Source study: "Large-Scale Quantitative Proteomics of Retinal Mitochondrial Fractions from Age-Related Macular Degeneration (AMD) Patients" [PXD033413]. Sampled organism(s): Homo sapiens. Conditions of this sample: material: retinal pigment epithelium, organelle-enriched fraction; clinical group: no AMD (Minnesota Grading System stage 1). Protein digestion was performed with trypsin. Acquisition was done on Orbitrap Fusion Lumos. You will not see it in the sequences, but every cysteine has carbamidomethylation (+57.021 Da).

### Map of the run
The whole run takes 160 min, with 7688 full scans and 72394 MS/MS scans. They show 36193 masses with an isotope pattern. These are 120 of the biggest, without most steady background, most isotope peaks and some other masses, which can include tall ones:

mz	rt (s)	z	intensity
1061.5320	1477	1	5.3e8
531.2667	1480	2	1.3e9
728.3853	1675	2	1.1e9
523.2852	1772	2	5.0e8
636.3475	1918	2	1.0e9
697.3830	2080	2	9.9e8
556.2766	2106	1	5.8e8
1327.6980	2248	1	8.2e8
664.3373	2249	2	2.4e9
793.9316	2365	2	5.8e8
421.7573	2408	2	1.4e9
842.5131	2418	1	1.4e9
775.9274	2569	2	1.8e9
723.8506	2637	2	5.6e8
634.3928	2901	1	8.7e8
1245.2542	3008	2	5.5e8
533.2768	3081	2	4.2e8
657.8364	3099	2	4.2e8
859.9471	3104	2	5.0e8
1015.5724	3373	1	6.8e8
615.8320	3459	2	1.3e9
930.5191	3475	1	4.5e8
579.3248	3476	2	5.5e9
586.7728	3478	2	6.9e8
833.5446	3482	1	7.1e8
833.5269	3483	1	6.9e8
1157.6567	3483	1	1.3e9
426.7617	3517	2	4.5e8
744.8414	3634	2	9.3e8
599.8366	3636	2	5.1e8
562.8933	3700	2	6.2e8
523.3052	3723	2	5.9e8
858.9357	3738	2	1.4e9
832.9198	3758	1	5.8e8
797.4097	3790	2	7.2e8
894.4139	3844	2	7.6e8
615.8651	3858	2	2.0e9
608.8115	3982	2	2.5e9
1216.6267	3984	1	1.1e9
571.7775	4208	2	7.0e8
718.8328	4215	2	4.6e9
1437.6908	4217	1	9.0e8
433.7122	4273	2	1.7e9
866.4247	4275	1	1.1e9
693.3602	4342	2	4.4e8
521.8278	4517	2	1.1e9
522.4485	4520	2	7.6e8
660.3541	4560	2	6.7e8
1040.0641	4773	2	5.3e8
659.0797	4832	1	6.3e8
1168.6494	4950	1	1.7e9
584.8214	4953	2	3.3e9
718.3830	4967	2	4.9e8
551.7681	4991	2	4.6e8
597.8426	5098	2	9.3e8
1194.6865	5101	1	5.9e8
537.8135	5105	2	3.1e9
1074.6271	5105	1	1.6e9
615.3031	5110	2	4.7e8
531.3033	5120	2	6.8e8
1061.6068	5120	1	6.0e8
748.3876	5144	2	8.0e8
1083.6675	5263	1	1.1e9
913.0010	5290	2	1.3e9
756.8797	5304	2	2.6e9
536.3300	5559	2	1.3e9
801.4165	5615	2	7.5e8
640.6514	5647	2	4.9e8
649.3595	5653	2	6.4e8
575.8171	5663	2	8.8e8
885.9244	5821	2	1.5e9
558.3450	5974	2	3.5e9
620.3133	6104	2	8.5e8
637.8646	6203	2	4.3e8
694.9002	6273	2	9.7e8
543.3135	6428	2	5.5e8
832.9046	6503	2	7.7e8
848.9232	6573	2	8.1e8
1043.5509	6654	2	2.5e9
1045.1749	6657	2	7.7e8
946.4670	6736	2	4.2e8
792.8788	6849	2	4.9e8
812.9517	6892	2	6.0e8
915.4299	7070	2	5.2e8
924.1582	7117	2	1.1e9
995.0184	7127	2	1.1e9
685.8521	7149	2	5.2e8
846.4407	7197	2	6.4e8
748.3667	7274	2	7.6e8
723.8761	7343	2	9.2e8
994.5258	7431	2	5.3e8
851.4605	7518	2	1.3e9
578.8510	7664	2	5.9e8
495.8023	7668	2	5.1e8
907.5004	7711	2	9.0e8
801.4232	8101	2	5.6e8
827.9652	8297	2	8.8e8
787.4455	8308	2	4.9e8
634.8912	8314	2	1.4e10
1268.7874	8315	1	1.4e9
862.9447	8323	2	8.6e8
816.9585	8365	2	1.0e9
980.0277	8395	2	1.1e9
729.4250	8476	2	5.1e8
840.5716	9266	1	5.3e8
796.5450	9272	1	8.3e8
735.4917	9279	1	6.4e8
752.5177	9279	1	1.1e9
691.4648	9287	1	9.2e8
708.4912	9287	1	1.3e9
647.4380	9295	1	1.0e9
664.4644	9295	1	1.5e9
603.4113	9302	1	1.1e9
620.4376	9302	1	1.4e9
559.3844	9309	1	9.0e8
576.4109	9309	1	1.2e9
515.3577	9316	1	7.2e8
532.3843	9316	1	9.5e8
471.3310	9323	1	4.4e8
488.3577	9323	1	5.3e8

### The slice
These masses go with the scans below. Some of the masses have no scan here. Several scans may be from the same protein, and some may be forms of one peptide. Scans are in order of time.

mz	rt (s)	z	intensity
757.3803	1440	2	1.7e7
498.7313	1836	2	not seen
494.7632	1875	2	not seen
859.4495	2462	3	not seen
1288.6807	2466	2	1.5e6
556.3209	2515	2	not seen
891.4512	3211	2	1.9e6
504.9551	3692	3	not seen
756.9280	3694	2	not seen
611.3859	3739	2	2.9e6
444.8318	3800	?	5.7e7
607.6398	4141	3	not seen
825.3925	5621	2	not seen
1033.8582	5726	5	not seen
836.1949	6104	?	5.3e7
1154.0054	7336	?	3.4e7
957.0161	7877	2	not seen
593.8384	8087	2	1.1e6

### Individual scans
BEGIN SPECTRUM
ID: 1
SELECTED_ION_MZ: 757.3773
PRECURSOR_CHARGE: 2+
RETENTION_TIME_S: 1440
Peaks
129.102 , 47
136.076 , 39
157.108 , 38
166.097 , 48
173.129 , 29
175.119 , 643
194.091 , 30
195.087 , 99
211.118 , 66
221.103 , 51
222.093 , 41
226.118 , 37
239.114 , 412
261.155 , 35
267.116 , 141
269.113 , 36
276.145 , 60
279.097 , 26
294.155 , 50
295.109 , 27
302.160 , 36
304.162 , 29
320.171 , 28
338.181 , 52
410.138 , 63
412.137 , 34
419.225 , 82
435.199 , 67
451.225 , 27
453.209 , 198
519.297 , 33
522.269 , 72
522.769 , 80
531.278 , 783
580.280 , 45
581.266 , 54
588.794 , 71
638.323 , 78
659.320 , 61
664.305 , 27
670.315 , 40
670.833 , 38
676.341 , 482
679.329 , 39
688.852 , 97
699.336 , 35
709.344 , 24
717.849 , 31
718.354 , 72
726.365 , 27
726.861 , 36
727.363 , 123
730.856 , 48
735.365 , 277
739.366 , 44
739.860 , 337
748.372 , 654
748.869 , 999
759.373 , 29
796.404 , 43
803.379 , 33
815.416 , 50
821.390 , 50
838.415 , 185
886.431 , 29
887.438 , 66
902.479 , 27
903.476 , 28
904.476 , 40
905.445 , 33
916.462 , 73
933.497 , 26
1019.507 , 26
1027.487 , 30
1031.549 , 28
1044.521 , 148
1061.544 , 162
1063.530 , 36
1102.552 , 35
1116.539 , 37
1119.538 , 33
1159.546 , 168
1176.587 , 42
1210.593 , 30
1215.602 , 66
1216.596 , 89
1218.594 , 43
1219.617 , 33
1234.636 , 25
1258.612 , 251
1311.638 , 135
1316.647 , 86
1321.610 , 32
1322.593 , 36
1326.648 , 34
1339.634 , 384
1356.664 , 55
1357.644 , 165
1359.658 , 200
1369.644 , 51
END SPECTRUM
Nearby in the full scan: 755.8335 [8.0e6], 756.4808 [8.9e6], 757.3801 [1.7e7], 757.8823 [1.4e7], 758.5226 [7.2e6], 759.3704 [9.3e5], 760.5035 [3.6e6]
Ions assigned:
y1	175.119
y2	304.162
y3	451.225
y4	522.269
y6	676.341
y8	933.497
y9	1061.544
y9 2+	531.278
y10	1176.587
y10 2+	588.794
y11 2+	638.323
y12 2+	688.852
b2	239.114
b3	338.181
b4	453.209
b5	581.266
b7	838.415
b10	1063.530
b11	1210.593
b12	1339.634
b12 2+	670.315
y1-H2O	157.108
y6-NH3	659.320
y7-NH3	815.416
y8-NH3	916.462
y9-NH3	1044.521
y9-NH3 2+	522.769
y10-NH3	1159.546
y10-NH3 2+	580.280
y11-NH3	1258.612
y12-NH3	1359.658
b2-H2O	221.103
b3-H2O	320.171
b4-H2O	435.199
b6-H2O	664.305
b7-NH3	821.390
b12-H2O	1321.610
b12-NH3	1322.593
a2	211.118
a12	1311.638
p-H2O 2+	748.372
p-NH3 2+	748.869
int PGA	226.118
Possible peptides: {"HTVDQTRPGAFER": "99%"}
Protein: Prolow-density lipoprotein receptor-related protein 1 (LRP1, Q07954)

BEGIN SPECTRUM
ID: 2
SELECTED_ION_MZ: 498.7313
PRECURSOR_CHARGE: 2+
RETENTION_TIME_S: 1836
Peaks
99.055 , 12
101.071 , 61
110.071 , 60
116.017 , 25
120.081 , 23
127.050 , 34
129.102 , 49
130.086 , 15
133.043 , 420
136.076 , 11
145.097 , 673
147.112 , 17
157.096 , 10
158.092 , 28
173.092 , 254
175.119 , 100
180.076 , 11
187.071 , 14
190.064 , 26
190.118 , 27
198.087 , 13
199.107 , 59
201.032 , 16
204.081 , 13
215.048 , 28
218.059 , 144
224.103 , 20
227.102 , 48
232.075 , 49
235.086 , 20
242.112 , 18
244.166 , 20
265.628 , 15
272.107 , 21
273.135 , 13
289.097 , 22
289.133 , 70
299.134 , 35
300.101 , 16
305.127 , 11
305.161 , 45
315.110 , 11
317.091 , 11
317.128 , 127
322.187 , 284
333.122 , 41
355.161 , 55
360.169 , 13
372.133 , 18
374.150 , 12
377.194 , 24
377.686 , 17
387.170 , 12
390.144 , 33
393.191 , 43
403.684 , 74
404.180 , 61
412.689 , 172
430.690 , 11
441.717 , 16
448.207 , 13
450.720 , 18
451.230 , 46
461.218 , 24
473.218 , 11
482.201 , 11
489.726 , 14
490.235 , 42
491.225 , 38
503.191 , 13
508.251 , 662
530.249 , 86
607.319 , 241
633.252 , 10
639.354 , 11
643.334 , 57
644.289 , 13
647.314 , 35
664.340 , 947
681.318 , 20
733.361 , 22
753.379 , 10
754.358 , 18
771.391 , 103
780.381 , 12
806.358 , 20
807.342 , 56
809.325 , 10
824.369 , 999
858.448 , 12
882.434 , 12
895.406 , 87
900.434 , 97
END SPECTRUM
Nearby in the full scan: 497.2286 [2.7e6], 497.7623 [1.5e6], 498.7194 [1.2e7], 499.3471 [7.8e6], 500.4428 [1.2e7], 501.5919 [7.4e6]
Ions assigned:
y1	175.119
y2	322.187
y3	451.230
y4	508.251
y5	607.319
y6	664.340
y7	824.369
y7 2+	412.689
y8	895.406
y8 2+	448.207
b2	173.092
b3	333.122
b4	390.144
y1-NH3	158.092
y2-NH3	305.161
y4-H2O	490.235
y4-NH3	491.225
y6-NH3	647.314
y7-H2O	806.358
y7-NH3	807.342
y7-H2O 2+	403.684
y7-NH3 2+	404.180
b3-H2O	315.110
b4-H2O	372.133
a2	145.097
a3	305.127
p-H2O 2+	489.726
int GV-CO	129.102
int GV	157.096
int GE	187.071
int CG-CO	190.064
int AC-CO	204.081
int CG	218.059
int AC	232.075
int ACG	289.097
int CGV	317.128
int CGVG	374.150
F immonium	120.081
C(cam) immonium	133.043
Possible peptides: {"TACGVGEFR": "99%"}
Protein: Prolow-density lipoprotein receptor-related protein 1 (LRP1, Q07954)

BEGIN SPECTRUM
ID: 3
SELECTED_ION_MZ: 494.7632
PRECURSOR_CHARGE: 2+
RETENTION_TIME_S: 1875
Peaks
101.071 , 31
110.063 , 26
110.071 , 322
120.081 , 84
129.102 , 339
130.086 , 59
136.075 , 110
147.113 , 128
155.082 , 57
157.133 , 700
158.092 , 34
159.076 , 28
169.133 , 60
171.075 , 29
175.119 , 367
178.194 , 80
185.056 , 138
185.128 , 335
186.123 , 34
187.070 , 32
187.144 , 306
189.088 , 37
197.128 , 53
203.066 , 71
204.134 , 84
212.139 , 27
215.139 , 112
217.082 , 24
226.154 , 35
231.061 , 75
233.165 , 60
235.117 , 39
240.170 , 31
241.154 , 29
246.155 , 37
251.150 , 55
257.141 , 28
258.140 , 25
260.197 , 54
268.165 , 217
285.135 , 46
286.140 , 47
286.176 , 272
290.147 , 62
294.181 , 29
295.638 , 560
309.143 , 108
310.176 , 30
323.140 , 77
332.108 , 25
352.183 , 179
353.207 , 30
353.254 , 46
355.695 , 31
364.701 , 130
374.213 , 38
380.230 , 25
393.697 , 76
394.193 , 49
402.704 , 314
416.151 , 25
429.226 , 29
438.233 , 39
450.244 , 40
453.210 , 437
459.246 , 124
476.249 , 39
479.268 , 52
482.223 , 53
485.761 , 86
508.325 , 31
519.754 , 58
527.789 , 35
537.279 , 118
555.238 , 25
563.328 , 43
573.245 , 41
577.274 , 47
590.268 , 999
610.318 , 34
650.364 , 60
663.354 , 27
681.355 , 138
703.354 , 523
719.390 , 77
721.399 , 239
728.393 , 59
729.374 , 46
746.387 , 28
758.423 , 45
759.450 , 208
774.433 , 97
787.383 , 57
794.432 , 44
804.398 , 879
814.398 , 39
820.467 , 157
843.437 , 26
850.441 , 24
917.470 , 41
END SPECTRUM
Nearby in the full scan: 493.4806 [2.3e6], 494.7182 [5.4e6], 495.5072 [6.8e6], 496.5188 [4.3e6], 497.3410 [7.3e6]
Ions assigned:
y1	175.119
y2	290.147
y3	453.210
y4	590.268
y4 2+	295.638
y5	703.354
y5 2+	352.183
y6	804.398
y6 2+	402.704
y7 2+	459.246
b2	185.128
b3	286.176
y1-NH3	158.092
y4-NH3	573.245
y6-H2O 2+	393.697
y6-NH3 2+	394.193
y7-H2O 2+	450.244
b3-H2O	268.165
a2	157.133
p-H2O 2+	485.761
int LT-CO	187.144
int LT-H2O	197.128
int LT	215.139
int LH	251.150
H immonium	110.071
Y immonium	136.075
Possible peptides: {"ALTLHYDR": "99%"}
Protein: Store-operated calcium entry-associated regulatory factor (SARAF, Q96BY9)
Likely co-fragmented peptide: QADNPHVALYQAR (3+), giving y2 246.155, y3 374.213, y4 537.279, y5 650.364, y6 721.399, y7 820.467

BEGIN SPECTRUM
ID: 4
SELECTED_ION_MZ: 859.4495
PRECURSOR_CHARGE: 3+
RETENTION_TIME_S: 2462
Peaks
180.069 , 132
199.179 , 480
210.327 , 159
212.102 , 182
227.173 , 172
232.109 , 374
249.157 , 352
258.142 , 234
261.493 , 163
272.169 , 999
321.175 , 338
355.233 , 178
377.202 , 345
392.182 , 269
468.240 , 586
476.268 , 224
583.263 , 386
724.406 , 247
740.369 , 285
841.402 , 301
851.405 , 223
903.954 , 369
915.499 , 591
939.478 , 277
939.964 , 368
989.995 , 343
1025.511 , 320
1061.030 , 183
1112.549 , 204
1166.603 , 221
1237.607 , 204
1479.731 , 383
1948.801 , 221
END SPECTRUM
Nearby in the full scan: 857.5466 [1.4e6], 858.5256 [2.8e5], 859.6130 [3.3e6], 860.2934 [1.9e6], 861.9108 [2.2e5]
Ions assigned:
y3	377.202
y4	476.268
y9	915.499
y11	1166.603
y15	1479.731
y15 2+	740.369
y18 2+	903.954
y19 2+	939.478
y20 2+	989.995
y21 2+	1025.511
y22 2+	1061.030
b2	227.173
b3	355.233
y2-H2O	258.142
a2	199.179
Possible peptides: {"LLQTAATAAQQGGQANHPTAAVVTEK": "90%"}
Protein: Signal transducer and activator of transcription 3 (STAT3, P40763)

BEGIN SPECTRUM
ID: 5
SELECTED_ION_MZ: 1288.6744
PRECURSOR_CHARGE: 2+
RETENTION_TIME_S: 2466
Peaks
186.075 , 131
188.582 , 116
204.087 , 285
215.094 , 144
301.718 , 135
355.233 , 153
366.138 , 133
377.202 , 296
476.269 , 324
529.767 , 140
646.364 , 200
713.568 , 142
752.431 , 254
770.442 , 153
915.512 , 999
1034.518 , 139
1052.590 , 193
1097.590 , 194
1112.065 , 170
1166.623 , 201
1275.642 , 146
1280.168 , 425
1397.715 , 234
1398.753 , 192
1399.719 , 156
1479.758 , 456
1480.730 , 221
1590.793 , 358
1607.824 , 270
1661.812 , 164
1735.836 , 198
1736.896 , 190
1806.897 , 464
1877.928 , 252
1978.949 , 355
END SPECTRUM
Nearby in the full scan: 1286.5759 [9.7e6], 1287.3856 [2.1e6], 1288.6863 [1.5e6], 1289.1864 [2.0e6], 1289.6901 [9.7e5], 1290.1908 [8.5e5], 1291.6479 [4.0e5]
The same neutral mass as scan 4, in a different charge state and at about the same time. Shared peaks include that scan's b3, y3, y4, y9, y11 and y15.
Ions assigned:
y3	377.202
y4	476.269
y9	915.512
y10	1052.590
y11	1166.623
y15	1479.758
y16	1607.824
y18	1806.897
y19	1877.928
b3	355.233
b8	770.442
b11	1097.590
b17	1661.812
y16-NH3	1590.793
b8-H2O	752.431
p-NH3 2+	1280.168
Possible peptides: {"LLQTAATAAQQGGQANHPTAAVVTEK": "90%"}
Protein: Signal transducer and activator of transcription 3 (STAT3, P40763)

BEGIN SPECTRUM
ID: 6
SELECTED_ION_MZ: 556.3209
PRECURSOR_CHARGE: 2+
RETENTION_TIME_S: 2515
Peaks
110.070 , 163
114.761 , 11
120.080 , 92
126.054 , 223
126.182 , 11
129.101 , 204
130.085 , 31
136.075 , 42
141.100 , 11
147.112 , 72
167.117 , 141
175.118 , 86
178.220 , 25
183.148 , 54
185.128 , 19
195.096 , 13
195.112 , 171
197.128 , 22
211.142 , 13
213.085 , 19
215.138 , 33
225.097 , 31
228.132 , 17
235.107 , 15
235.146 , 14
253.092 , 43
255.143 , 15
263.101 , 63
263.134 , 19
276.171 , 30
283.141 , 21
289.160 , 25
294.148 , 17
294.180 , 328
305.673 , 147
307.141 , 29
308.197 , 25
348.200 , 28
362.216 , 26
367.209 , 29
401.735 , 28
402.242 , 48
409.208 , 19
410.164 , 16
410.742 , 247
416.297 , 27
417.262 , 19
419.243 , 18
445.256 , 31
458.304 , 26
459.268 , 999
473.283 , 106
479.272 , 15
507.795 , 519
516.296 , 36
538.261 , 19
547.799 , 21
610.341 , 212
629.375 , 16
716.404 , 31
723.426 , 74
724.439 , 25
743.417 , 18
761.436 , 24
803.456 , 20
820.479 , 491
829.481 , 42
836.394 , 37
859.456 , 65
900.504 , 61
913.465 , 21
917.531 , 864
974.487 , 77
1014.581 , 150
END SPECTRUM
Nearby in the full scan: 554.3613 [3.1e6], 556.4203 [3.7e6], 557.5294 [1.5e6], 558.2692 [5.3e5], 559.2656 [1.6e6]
Ions assigned:
y1	175.118
y2	289.160
y3	402.242
y4	473.283
y5	610.341
y5 2+	305.673
y6	723.426
y6 2+	362.216
y7	820.479
y7 2+	410.742
y8	917.531
y8 2+	459.268
y9	1014.581
y9 2+	507.795
b2	195.112
y7-NH3	803.456
y8-NH3	900.504
a2	167.117
int PI-CO	183.148
int AI	185.128
int PI	211.142
int IN	228.132
int PPI	308.197
int PIH	348.200
int PPIH	445.256
int PPIHA	516.296
int PPIHAI	629.375
H immonium	110.070
Possible peptides: {"PPPPIHAINR": "99%"}
Protein: Solute carrier family 23 member 2 (SLC23A2, Q9UGH3)

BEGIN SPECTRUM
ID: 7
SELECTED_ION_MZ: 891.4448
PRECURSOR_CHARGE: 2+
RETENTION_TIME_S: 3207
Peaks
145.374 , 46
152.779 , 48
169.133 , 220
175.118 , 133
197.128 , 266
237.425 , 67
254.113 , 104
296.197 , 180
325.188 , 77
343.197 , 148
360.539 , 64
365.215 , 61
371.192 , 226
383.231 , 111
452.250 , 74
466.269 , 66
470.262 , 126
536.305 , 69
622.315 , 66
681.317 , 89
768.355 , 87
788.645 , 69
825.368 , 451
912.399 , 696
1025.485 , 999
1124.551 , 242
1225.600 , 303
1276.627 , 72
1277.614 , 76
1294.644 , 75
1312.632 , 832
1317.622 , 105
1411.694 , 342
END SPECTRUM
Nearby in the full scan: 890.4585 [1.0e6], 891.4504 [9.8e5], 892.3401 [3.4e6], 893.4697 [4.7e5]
Ions assigned:
y1	175.118
y7	681.317
y8	768.355
y9	825.368
y10	912.399
y11	1025.485
y12	1124.551
y13	1225.600
y14	1312.632
y15	1411.694
b4	371.192
b5	470.262
b3-H2O	254.113
b5-H2O	452.250
a4	343.197
int PV-CO	169.133
int PV	197.128
int PVV	296.197
int SPVV	383.231
Possible peptides: {"SSPVVSTVLSGSSGSSSTR": "99%"}
Protein: Protein transport protein Sec24B (SEC24B, O95487)

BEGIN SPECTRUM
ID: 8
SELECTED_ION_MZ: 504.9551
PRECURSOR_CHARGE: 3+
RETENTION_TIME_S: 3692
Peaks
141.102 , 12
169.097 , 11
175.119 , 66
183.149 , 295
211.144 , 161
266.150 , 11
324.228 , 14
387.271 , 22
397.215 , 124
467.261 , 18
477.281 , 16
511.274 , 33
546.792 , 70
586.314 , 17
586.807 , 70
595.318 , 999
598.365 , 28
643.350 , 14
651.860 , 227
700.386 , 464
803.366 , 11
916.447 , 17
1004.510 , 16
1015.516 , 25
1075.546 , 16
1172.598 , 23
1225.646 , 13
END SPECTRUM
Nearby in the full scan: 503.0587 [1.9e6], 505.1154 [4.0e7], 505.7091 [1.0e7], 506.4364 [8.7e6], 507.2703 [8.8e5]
Ions assigned:
y1	175.119
y3	387.271
y8 2+	511.274
y9 2+	546.792
y10 2+	595.318
y10 3+	397.215
y11 2+	651.860
y12 2+	700.386
y12 3+	467.261
b2	211.144
b3	324.228
y8-NH3	1004.510
y9-NH3	1075.546
y10-NH3	1172.598
y10-H2O 2+	586.314
y10-NH3 2+	586.807
y11-NH3 2+	643.350
a2	183.149
int PA-CO	141.102
int PA	169.097
Possible peptides: {"IPLPAGYREEIVR": "99%"}
Protein: Lanosterol synthase (LSS, P48449)

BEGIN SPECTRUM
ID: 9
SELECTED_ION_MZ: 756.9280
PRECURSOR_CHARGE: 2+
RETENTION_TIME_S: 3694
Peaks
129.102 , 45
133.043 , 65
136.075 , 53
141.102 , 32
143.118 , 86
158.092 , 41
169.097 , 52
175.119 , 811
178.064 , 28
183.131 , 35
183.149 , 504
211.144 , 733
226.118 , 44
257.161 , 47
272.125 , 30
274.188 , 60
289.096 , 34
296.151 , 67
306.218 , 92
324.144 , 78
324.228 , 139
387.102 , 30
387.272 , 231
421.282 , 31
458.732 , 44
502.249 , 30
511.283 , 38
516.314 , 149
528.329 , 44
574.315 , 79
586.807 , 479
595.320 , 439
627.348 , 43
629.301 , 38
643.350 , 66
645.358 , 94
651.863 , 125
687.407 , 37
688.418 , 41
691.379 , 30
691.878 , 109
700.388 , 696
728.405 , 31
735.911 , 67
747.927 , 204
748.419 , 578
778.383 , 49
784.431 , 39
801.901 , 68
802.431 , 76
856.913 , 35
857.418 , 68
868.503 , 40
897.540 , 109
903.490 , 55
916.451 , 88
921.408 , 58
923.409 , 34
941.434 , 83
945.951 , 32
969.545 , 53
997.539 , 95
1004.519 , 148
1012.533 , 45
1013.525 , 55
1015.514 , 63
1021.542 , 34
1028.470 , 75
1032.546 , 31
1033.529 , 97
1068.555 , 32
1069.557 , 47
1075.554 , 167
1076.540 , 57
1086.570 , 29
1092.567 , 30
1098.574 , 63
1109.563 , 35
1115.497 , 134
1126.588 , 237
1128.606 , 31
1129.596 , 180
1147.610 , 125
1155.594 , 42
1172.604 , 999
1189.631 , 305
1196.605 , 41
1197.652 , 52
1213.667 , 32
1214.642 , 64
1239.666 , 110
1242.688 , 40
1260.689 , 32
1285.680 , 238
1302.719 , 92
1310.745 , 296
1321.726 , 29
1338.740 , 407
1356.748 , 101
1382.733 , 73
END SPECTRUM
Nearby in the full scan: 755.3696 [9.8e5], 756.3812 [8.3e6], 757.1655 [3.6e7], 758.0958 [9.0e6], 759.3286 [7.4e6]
The same neutral mass as scan 8, in a different charge state and at about the same time. Recurring here: scan 8's b2, b3, y1, y3, y10 2+, y11 2+ and y12 2+.
Ions assigned:
y1	175.119
y2	274.188
y3	387.272
y4	516.314
y5	645.358
y8	1021.542
y10	1189.631
y10 2+	595.320
y11	1302.719
y11 2+	651.863
y12 2+	700.388
b2	211.144
b3	324.228
b4	421.282
b8	868.503
b9	997.539
b10	1126.588
b11	1239.666
b12	1338.740
y1-NH3	158.092
y2-NH3	257.161
y5-H2O	627.348
y6-NH3	784.431
y8-NH3	1004.519
y9-NH3	1075.554
y10-NH3	1172.604
y10-NH3 2+	586.807
y11-NH3	1285.680
y11-NH3 2+	643.350
y12-NH3	1382.733
y12-H2O 2+	691.379
y12-NH3 2+	691.878
b3-H2O	306.218
b10-NH3	1109.563
b12-NH3	1321.726
a2	183.149
a9	969.545
a12	1310.745
p-H2O 2+	747.927
p-NH3 2+	748.419
int PA-CO	141.102
int PA	169.097
int PAG	226.118
Y immonium	136.075
Possible peptides: {"IPLPAGYREEIVR": "99%"}
Protein: Lanosterol synthase (LSS, P48449)

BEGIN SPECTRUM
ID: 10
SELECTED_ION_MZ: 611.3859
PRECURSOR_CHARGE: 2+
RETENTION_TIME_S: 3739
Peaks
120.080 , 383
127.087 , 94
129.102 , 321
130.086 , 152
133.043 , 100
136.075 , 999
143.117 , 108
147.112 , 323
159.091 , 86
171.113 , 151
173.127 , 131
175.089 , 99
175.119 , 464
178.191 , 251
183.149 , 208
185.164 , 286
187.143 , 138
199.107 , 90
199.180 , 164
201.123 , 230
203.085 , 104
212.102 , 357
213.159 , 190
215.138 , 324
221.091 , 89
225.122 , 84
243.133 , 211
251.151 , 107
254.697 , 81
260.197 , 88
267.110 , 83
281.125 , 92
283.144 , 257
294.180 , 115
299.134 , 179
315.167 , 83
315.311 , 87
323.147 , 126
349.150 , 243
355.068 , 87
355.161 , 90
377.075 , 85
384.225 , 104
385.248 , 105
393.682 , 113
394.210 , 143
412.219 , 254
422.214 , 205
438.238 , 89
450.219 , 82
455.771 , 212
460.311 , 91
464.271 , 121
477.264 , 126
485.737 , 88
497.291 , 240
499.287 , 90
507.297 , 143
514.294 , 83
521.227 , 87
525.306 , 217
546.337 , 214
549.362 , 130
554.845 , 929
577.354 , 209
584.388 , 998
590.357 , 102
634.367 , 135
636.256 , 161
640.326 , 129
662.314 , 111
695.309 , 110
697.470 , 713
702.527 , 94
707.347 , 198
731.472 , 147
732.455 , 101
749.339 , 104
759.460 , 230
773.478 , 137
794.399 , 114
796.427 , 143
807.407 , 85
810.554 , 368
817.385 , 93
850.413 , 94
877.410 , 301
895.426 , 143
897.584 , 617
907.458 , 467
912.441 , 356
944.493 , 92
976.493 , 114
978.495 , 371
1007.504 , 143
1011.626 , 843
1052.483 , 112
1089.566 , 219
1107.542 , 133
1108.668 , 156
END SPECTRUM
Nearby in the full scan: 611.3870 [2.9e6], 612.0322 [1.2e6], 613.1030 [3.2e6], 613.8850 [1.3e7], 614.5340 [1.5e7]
Ions assigned:
y1	175.119
y5	584.388
y6	697.470
y7	810.554
y8	897.584
y9	1011.626
y10	1108.668
y10 2+	554.845
b4	412.219
b5	525.306
y10-NH3 2+	546.337
b4-H2O	394.210
b5-H2O	507.297
a2	183.149
a4	384.225
int PNS-H2O	281.125
int PNS	299.134
int NSI	315.167
Possible peptides: {"IPNSIIPALKR": "99%"}
Protein: Lysophospholipid acyltransferase 5 (LPCAT3, Q6P1A2)

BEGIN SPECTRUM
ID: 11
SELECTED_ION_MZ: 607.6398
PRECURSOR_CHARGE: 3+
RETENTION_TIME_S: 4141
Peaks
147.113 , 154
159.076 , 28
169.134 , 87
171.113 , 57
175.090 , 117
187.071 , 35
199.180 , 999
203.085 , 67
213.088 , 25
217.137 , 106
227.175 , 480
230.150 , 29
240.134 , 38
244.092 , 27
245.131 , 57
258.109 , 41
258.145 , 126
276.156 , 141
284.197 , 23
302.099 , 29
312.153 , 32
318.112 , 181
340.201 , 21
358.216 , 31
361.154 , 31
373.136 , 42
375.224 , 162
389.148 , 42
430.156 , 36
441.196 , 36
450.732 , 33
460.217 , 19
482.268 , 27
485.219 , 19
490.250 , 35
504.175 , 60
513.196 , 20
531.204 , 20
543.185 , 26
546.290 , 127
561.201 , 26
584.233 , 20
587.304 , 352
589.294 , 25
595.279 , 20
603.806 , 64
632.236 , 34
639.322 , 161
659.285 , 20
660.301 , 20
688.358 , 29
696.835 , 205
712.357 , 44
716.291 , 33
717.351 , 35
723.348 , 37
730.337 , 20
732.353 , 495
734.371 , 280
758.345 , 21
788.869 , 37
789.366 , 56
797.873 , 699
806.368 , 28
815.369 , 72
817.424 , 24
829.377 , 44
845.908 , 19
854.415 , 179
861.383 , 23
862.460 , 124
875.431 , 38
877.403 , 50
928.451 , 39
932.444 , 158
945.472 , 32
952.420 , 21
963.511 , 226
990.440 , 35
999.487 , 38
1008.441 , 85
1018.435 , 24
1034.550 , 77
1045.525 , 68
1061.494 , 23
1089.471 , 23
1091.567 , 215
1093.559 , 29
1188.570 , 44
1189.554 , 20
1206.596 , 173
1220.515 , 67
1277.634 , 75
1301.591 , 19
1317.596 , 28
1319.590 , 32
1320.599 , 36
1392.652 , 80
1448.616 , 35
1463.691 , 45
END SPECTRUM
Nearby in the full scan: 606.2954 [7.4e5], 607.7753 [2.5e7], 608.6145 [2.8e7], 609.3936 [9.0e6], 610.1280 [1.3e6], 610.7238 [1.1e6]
Ions assigned:
y1	147.113
y2	276.156
y3	375.224
y4	490.250
y5	587.304
y6	734.371
y7	862.460
y8	963.511
y9	1034.550
y10	1091.567
y10 2+	546.290
y11	1206.596
y11 2+	603.806
y12	1277.634
y12 2+	639.322
y13	1392.652
y13 2+	696.835
y14	1463.691
y14 2+	732.353
y15 2+	797.873
y16 2+	854.415
b2	227.175
b3	358.216
b7	730.337
y2-H2O	258.145
y6-NH3	717.351
y14-H2O 2+	723.348
y15-H2O 2+	788.869
y15-NH3 2+	789.366
y16-NH3 2+	845.908
b3-H2O	340.201
a2	199.180
int AD-CO	159.076
int MA-CO	175.090
int AD	187.071
int MA	203.085
int PD	213.088
int LM-CO	217.137
int TK	230.150
int ADG	244.092
int LM	245.131
int ADA	258.109
int DAD	302.099
int PDV	312.153
int MAD	318.112
int ADAD	373.136
int MADA	389.148
int PDVE	441.196
Possible peptides: {"ILMADADGATKFPDVEK": "99%"}
Protein: Dolichyl-phosphate beta-glucosyltransferase (ALG5, Q9Y673)

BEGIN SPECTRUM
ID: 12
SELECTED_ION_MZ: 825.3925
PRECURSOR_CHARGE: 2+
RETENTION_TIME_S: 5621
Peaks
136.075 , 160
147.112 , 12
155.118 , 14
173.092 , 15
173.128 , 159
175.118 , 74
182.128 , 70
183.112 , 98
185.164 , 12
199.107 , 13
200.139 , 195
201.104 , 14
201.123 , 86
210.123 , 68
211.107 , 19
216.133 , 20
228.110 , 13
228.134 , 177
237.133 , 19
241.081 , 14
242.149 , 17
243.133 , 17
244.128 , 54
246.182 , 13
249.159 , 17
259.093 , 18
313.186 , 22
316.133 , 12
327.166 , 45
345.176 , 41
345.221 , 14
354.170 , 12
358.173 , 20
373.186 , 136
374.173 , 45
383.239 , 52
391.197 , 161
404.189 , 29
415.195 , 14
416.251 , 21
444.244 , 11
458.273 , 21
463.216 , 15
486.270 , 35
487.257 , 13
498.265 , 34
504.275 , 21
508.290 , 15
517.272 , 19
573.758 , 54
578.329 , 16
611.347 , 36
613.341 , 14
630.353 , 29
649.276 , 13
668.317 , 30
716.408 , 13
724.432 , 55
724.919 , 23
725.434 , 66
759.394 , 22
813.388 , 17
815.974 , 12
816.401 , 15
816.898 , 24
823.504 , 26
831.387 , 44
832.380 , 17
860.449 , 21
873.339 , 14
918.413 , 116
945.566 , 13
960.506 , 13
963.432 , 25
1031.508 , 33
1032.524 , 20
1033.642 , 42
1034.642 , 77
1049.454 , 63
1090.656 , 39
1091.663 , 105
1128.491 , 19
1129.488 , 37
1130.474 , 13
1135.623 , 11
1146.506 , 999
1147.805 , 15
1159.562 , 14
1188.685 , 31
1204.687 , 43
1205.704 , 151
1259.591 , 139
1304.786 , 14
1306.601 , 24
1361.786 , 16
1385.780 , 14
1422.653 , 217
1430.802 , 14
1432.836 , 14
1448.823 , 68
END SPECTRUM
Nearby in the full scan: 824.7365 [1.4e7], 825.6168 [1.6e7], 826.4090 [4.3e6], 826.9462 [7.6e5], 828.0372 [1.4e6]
Ions assigned:
y1	175.118
y3	345.221
y4	508.290
y5	668.317
y6	831.387
y7	918.413
y8	1049.454
y9	1146.506
y9 2+	573.758
y10	1259.591
y11	1422.653
b2	228.134
b3	391.197
b4	504.275
y9-H2O	1128.491
y9-NH3	1129.488
b2-H2O	210.123
b2-NH3	211.107
b3-H2O	373.186
b3-NH3	374.173
b4-H2O	486.270
b4-NH3	487.257
a2	200.139
int PMS	316.133
Y immonium	136.075
Possible peptides: {"QVYLPMSYCYAVR": "99%"}
Protein: Lanosterol synthase (LSS, P48449)
Likely co-fragmented peptide: TVSGVNGPLVILDHVK (2+), giving y1 147.112, b2 201.123, y2 246.182, b4 345.176, y3 383.239, b5 444.244, y4 498.265, y5 611.347, y6 724.432, y7 823.504, y9 1033.642, y10 1090.656

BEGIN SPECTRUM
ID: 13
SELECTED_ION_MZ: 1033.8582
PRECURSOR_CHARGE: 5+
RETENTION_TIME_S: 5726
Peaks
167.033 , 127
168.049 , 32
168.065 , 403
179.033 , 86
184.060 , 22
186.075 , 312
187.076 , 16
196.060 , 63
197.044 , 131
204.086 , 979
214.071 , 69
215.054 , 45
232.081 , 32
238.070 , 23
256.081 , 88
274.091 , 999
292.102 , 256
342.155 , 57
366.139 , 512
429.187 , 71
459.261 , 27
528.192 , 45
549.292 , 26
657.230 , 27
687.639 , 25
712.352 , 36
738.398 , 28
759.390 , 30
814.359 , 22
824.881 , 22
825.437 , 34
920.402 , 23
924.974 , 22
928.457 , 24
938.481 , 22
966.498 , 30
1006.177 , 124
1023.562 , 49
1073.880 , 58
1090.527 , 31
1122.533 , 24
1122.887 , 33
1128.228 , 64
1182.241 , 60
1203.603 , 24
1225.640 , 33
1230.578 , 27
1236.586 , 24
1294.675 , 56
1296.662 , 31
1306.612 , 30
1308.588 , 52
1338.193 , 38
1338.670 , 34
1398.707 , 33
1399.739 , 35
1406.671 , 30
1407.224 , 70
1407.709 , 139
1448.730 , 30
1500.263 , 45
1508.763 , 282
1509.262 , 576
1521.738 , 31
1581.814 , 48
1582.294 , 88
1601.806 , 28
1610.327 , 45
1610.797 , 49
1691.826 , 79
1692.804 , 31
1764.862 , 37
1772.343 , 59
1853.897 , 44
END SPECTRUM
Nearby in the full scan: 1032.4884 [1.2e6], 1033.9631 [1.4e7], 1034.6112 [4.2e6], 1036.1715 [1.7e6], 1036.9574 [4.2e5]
Ions assigned:
y4	549.292
y5	712.352
y6	825.437
y8	1023.562
y10	1225.640
y11	1296.662
y17 2+	924.974
b3	342.155
b4	429.187
b7	738.398
b15 2+	759.390
HexNAc-2H2O oxonium	168.065
HexNAc-H2O oxonium	186.075
HexNAc oxonium	204.086
NeuAc-H2O oxonium	274.091
NeuAc oxonium	292.102
HexHexNAc oxonium	366.139
Hex2HexNAc oxonium	528.192
HexHexNAcNeuAc oxonium	657.230
Y0 3+	938.481
Y1 3+	1006.177
Y2 3+	1073.880
Y0 2+	1407.224
Y1 2+	1508.763
Y1+Fuc 2+	1581.814
Y2 2+	1610.327
Y4 2+	1772.343
Y1 2+ M+1	1509.262
Possible peptides: {"FGHSPLVN(HexNAc4Hex5Fuc1NeuAc2)LTGGLSHASDVVLYHQHK isolated at M+1": "90%"}
Protein: Prolow-density lipoprotein receptor-related protein 1 (LRP1, Q07954)

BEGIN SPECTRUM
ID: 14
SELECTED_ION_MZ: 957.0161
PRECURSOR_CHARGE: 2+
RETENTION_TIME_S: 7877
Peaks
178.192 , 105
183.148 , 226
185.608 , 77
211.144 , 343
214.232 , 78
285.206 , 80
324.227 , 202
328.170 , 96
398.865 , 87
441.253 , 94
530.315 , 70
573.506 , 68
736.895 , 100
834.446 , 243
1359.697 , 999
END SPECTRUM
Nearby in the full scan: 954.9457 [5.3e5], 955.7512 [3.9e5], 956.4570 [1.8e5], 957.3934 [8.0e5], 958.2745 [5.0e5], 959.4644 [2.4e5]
Ions assigned:
y7	834.446
y13	1359.697
y14 2+	736.895
b3	328.170
b4	441.253
int PI-CO	183.148
int PI	211.144
int PII	324.227
Possible peptides: {"MVPIIPGGNSIPLTFSNR": "60%"}
Protein: Probable E3 ubiquitin-protein ligase HERC1 (HERC1, Q15751), if the peptide is right

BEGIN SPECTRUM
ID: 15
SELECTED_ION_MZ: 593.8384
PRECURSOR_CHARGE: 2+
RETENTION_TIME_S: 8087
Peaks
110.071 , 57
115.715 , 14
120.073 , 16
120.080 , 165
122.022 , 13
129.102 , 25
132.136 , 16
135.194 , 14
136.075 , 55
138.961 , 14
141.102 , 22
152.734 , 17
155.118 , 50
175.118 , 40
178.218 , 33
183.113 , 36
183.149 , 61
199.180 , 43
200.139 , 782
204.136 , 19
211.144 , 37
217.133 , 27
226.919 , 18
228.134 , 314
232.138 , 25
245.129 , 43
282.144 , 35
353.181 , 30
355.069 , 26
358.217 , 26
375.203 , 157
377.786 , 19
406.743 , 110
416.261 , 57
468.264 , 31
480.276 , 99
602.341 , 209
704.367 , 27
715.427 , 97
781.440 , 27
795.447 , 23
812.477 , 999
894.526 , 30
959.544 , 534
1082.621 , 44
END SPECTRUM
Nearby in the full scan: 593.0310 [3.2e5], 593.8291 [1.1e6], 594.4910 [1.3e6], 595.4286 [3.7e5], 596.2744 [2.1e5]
Ions assigned:
y1	175.118
y2	232.138
y4	416.261
y5	602.341
y6	715.427
y6 2+	358.217
y7	812.477
y7 2+	406.743
y8	959.544
y8 2+	480.276
b2	228.134
b3	375.203
y7-NH3	795.447
a2	200.139
int PI-CO	183.149
int PI	211.144
int FP-CO	217.133
int FP	245.129
int PIWA	468.264
F immonium	120.080
Possible peptides: {"NIFPIWALGR": "99%"}
Protein: Lanosterol synthase (LSS, P48449)

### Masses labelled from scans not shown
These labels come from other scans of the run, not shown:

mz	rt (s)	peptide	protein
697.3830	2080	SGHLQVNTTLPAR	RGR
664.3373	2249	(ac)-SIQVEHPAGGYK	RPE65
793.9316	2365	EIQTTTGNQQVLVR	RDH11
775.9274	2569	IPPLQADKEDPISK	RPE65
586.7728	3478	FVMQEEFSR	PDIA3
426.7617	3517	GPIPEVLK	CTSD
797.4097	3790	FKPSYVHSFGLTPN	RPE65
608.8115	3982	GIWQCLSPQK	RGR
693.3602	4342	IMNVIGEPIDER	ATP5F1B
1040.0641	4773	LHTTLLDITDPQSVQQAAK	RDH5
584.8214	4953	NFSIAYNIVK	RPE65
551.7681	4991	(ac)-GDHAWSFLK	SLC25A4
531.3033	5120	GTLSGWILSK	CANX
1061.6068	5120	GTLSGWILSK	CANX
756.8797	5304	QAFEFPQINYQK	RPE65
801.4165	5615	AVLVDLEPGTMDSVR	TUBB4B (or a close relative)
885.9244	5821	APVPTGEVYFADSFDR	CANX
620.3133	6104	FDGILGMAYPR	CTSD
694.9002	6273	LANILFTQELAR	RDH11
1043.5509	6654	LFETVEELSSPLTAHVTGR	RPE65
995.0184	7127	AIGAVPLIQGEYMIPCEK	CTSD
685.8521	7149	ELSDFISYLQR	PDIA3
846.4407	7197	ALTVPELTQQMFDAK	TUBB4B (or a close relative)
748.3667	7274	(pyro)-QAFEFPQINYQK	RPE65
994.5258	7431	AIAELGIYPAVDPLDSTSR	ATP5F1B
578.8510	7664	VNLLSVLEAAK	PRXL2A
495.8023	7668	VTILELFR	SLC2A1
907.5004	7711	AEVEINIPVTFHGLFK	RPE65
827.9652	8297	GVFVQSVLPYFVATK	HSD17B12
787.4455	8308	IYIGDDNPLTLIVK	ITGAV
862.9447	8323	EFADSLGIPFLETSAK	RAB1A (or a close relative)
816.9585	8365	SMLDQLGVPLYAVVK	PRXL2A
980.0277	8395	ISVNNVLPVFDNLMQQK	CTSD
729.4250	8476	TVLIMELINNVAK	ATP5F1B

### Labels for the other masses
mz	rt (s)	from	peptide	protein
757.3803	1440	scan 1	HTVDQTRPGAFER	LRP1
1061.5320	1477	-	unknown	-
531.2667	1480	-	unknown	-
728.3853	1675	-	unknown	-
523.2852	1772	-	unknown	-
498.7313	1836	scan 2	TACGVGEFR	LRP1
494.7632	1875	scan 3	ALTLHYDR	SARAF
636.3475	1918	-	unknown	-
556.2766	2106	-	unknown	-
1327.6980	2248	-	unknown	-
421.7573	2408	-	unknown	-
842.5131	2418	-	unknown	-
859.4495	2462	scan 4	LLQTAATAAQQGGQANHPTAAVVTEK	STAT3
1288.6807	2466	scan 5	LLQTAATAAQQGGQANHPTAAVVTEK	STAT3
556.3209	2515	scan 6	PPPPIHAINR	SLC23A2
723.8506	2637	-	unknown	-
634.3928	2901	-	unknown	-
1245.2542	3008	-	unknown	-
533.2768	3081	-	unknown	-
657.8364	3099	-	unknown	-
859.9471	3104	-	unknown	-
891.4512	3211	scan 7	SSPVVSTVLSGSSGSSSTR	SEC24B
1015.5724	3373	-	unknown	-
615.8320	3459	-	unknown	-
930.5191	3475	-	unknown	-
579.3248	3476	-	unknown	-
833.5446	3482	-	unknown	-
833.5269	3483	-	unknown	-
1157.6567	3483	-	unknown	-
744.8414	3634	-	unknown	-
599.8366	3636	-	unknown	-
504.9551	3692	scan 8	IPLPAGYREEIVR	LSS
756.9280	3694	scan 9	IPLPAGYREEIVR	LSS
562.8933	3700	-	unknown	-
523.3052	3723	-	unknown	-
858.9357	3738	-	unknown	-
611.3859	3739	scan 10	IPNSIIPALKR	LPCAT3
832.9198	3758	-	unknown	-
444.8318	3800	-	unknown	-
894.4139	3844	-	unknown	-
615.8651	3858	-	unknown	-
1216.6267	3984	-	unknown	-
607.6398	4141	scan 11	ILMADADGATKFPDVEK	ALG5
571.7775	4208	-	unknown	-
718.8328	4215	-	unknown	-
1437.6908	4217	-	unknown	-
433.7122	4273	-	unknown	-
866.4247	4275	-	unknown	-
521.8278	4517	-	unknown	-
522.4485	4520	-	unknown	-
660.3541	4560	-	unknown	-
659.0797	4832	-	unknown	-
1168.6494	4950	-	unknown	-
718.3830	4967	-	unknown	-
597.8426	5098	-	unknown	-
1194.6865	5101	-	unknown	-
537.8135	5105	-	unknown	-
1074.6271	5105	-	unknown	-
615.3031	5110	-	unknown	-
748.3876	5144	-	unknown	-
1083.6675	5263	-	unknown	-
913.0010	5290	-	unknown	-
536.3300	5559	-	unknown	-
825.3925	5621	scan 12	QVYLPMSYCYAVR	LSS
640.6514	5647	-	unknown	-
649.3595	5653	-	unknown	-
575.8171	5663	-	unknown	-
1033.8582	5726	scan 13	FGHSPLVN(HexNAc4Hex5Fuc1NeuAc2)LTGGLSHASDVVLYHQHK isolated at M+1	LRP1
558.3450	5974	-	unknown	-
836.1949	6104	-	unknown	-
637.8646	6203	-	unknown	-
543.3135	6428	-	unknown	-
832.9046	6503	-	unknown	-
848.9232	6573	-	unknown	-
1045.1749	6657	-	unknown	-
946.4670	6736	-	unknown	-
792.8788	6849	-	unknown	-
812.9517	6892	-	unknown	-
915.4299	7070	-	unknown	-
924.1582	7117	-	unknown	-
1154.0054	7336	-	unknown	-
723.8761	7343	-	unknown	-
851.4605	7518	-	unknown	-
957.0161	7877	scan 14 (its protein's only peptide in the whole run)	MVPIIPGGNSIPLTFSNR (uncertain)	HERC1, if the peptide is right (rests on one peptide)
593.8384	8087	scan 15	NIFPIWALGR	LSS
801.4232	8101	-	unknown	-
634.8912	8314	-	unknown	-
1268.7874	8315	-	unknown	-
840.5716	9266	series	likely an ethoxylated polymer, in a series 44.026 Da apart in neutral mass	-
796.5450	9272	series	likely an ethoxylated polymer, in a series 44.026 Da apart in neutral mass	-
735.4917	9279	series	likely an ethoxylated polymer, in a series 44.026 Da apart in neutral mass	-
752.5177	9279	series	likely an ethoxylated polymer, in a series 44.026 Da apart in neutral mass	-
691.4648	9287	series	likely an ethoxylated polymer, in a series 44.026 Da apart in neutral mass	-
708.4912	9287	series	likely an ethoxylated polymer, in a series 44.026 Da apart in neutral mass	-
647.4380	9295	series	likely an ethoxylated polymer, in a series 44.026 Da apart in neutral mass	-
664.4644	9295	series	likely an ethoxylated polymer, in a series 44.026 Da apart in neutral mass	-
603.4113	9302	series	likely an ethoxylated polymer, in a series 44.026 Da apart in neutral mass	-
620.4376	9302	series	likely an ethoxylated polymer, in a series 44.026 Da apart in neutral mass	-
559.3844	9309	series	likely an ethoxylated polymer, in a series 44.026 Da apart in neutral mass	-
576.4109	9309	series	likely an ethoxylated polymer, in a series 44.026 Da apart in neutral mass	-
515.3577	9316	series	likely an ethoxylated polymer, in a series 44.026 Da apart in neutral mass	-
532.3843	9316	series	likely an ethoxylated polymer, in a series 44.026 Da apart in neutral mass	-
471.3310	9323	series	likely an ethoxylated polymer, in a series 44.026 Da apart in neutral mass	-
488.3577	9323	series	likely an ethoxylated polymer, in a series 44.026 Da apart in neutral mass	-

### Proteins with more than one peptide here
- Scans 1, 2 and 13: 3 peptides of Prolow-density lipoprotein receptor-related protein 1 (LRP1, Q07954). These scans cover residues 2310-2322, 2603-2611 and 4118-4143 of its 4544 residues.
- Scans 8, 9, 12 and 15: 3 peptides of Lanosterol synthase (LSS, P48449). These scans cover residues 117-129, 235-247 and 709-718 of its 732 residues.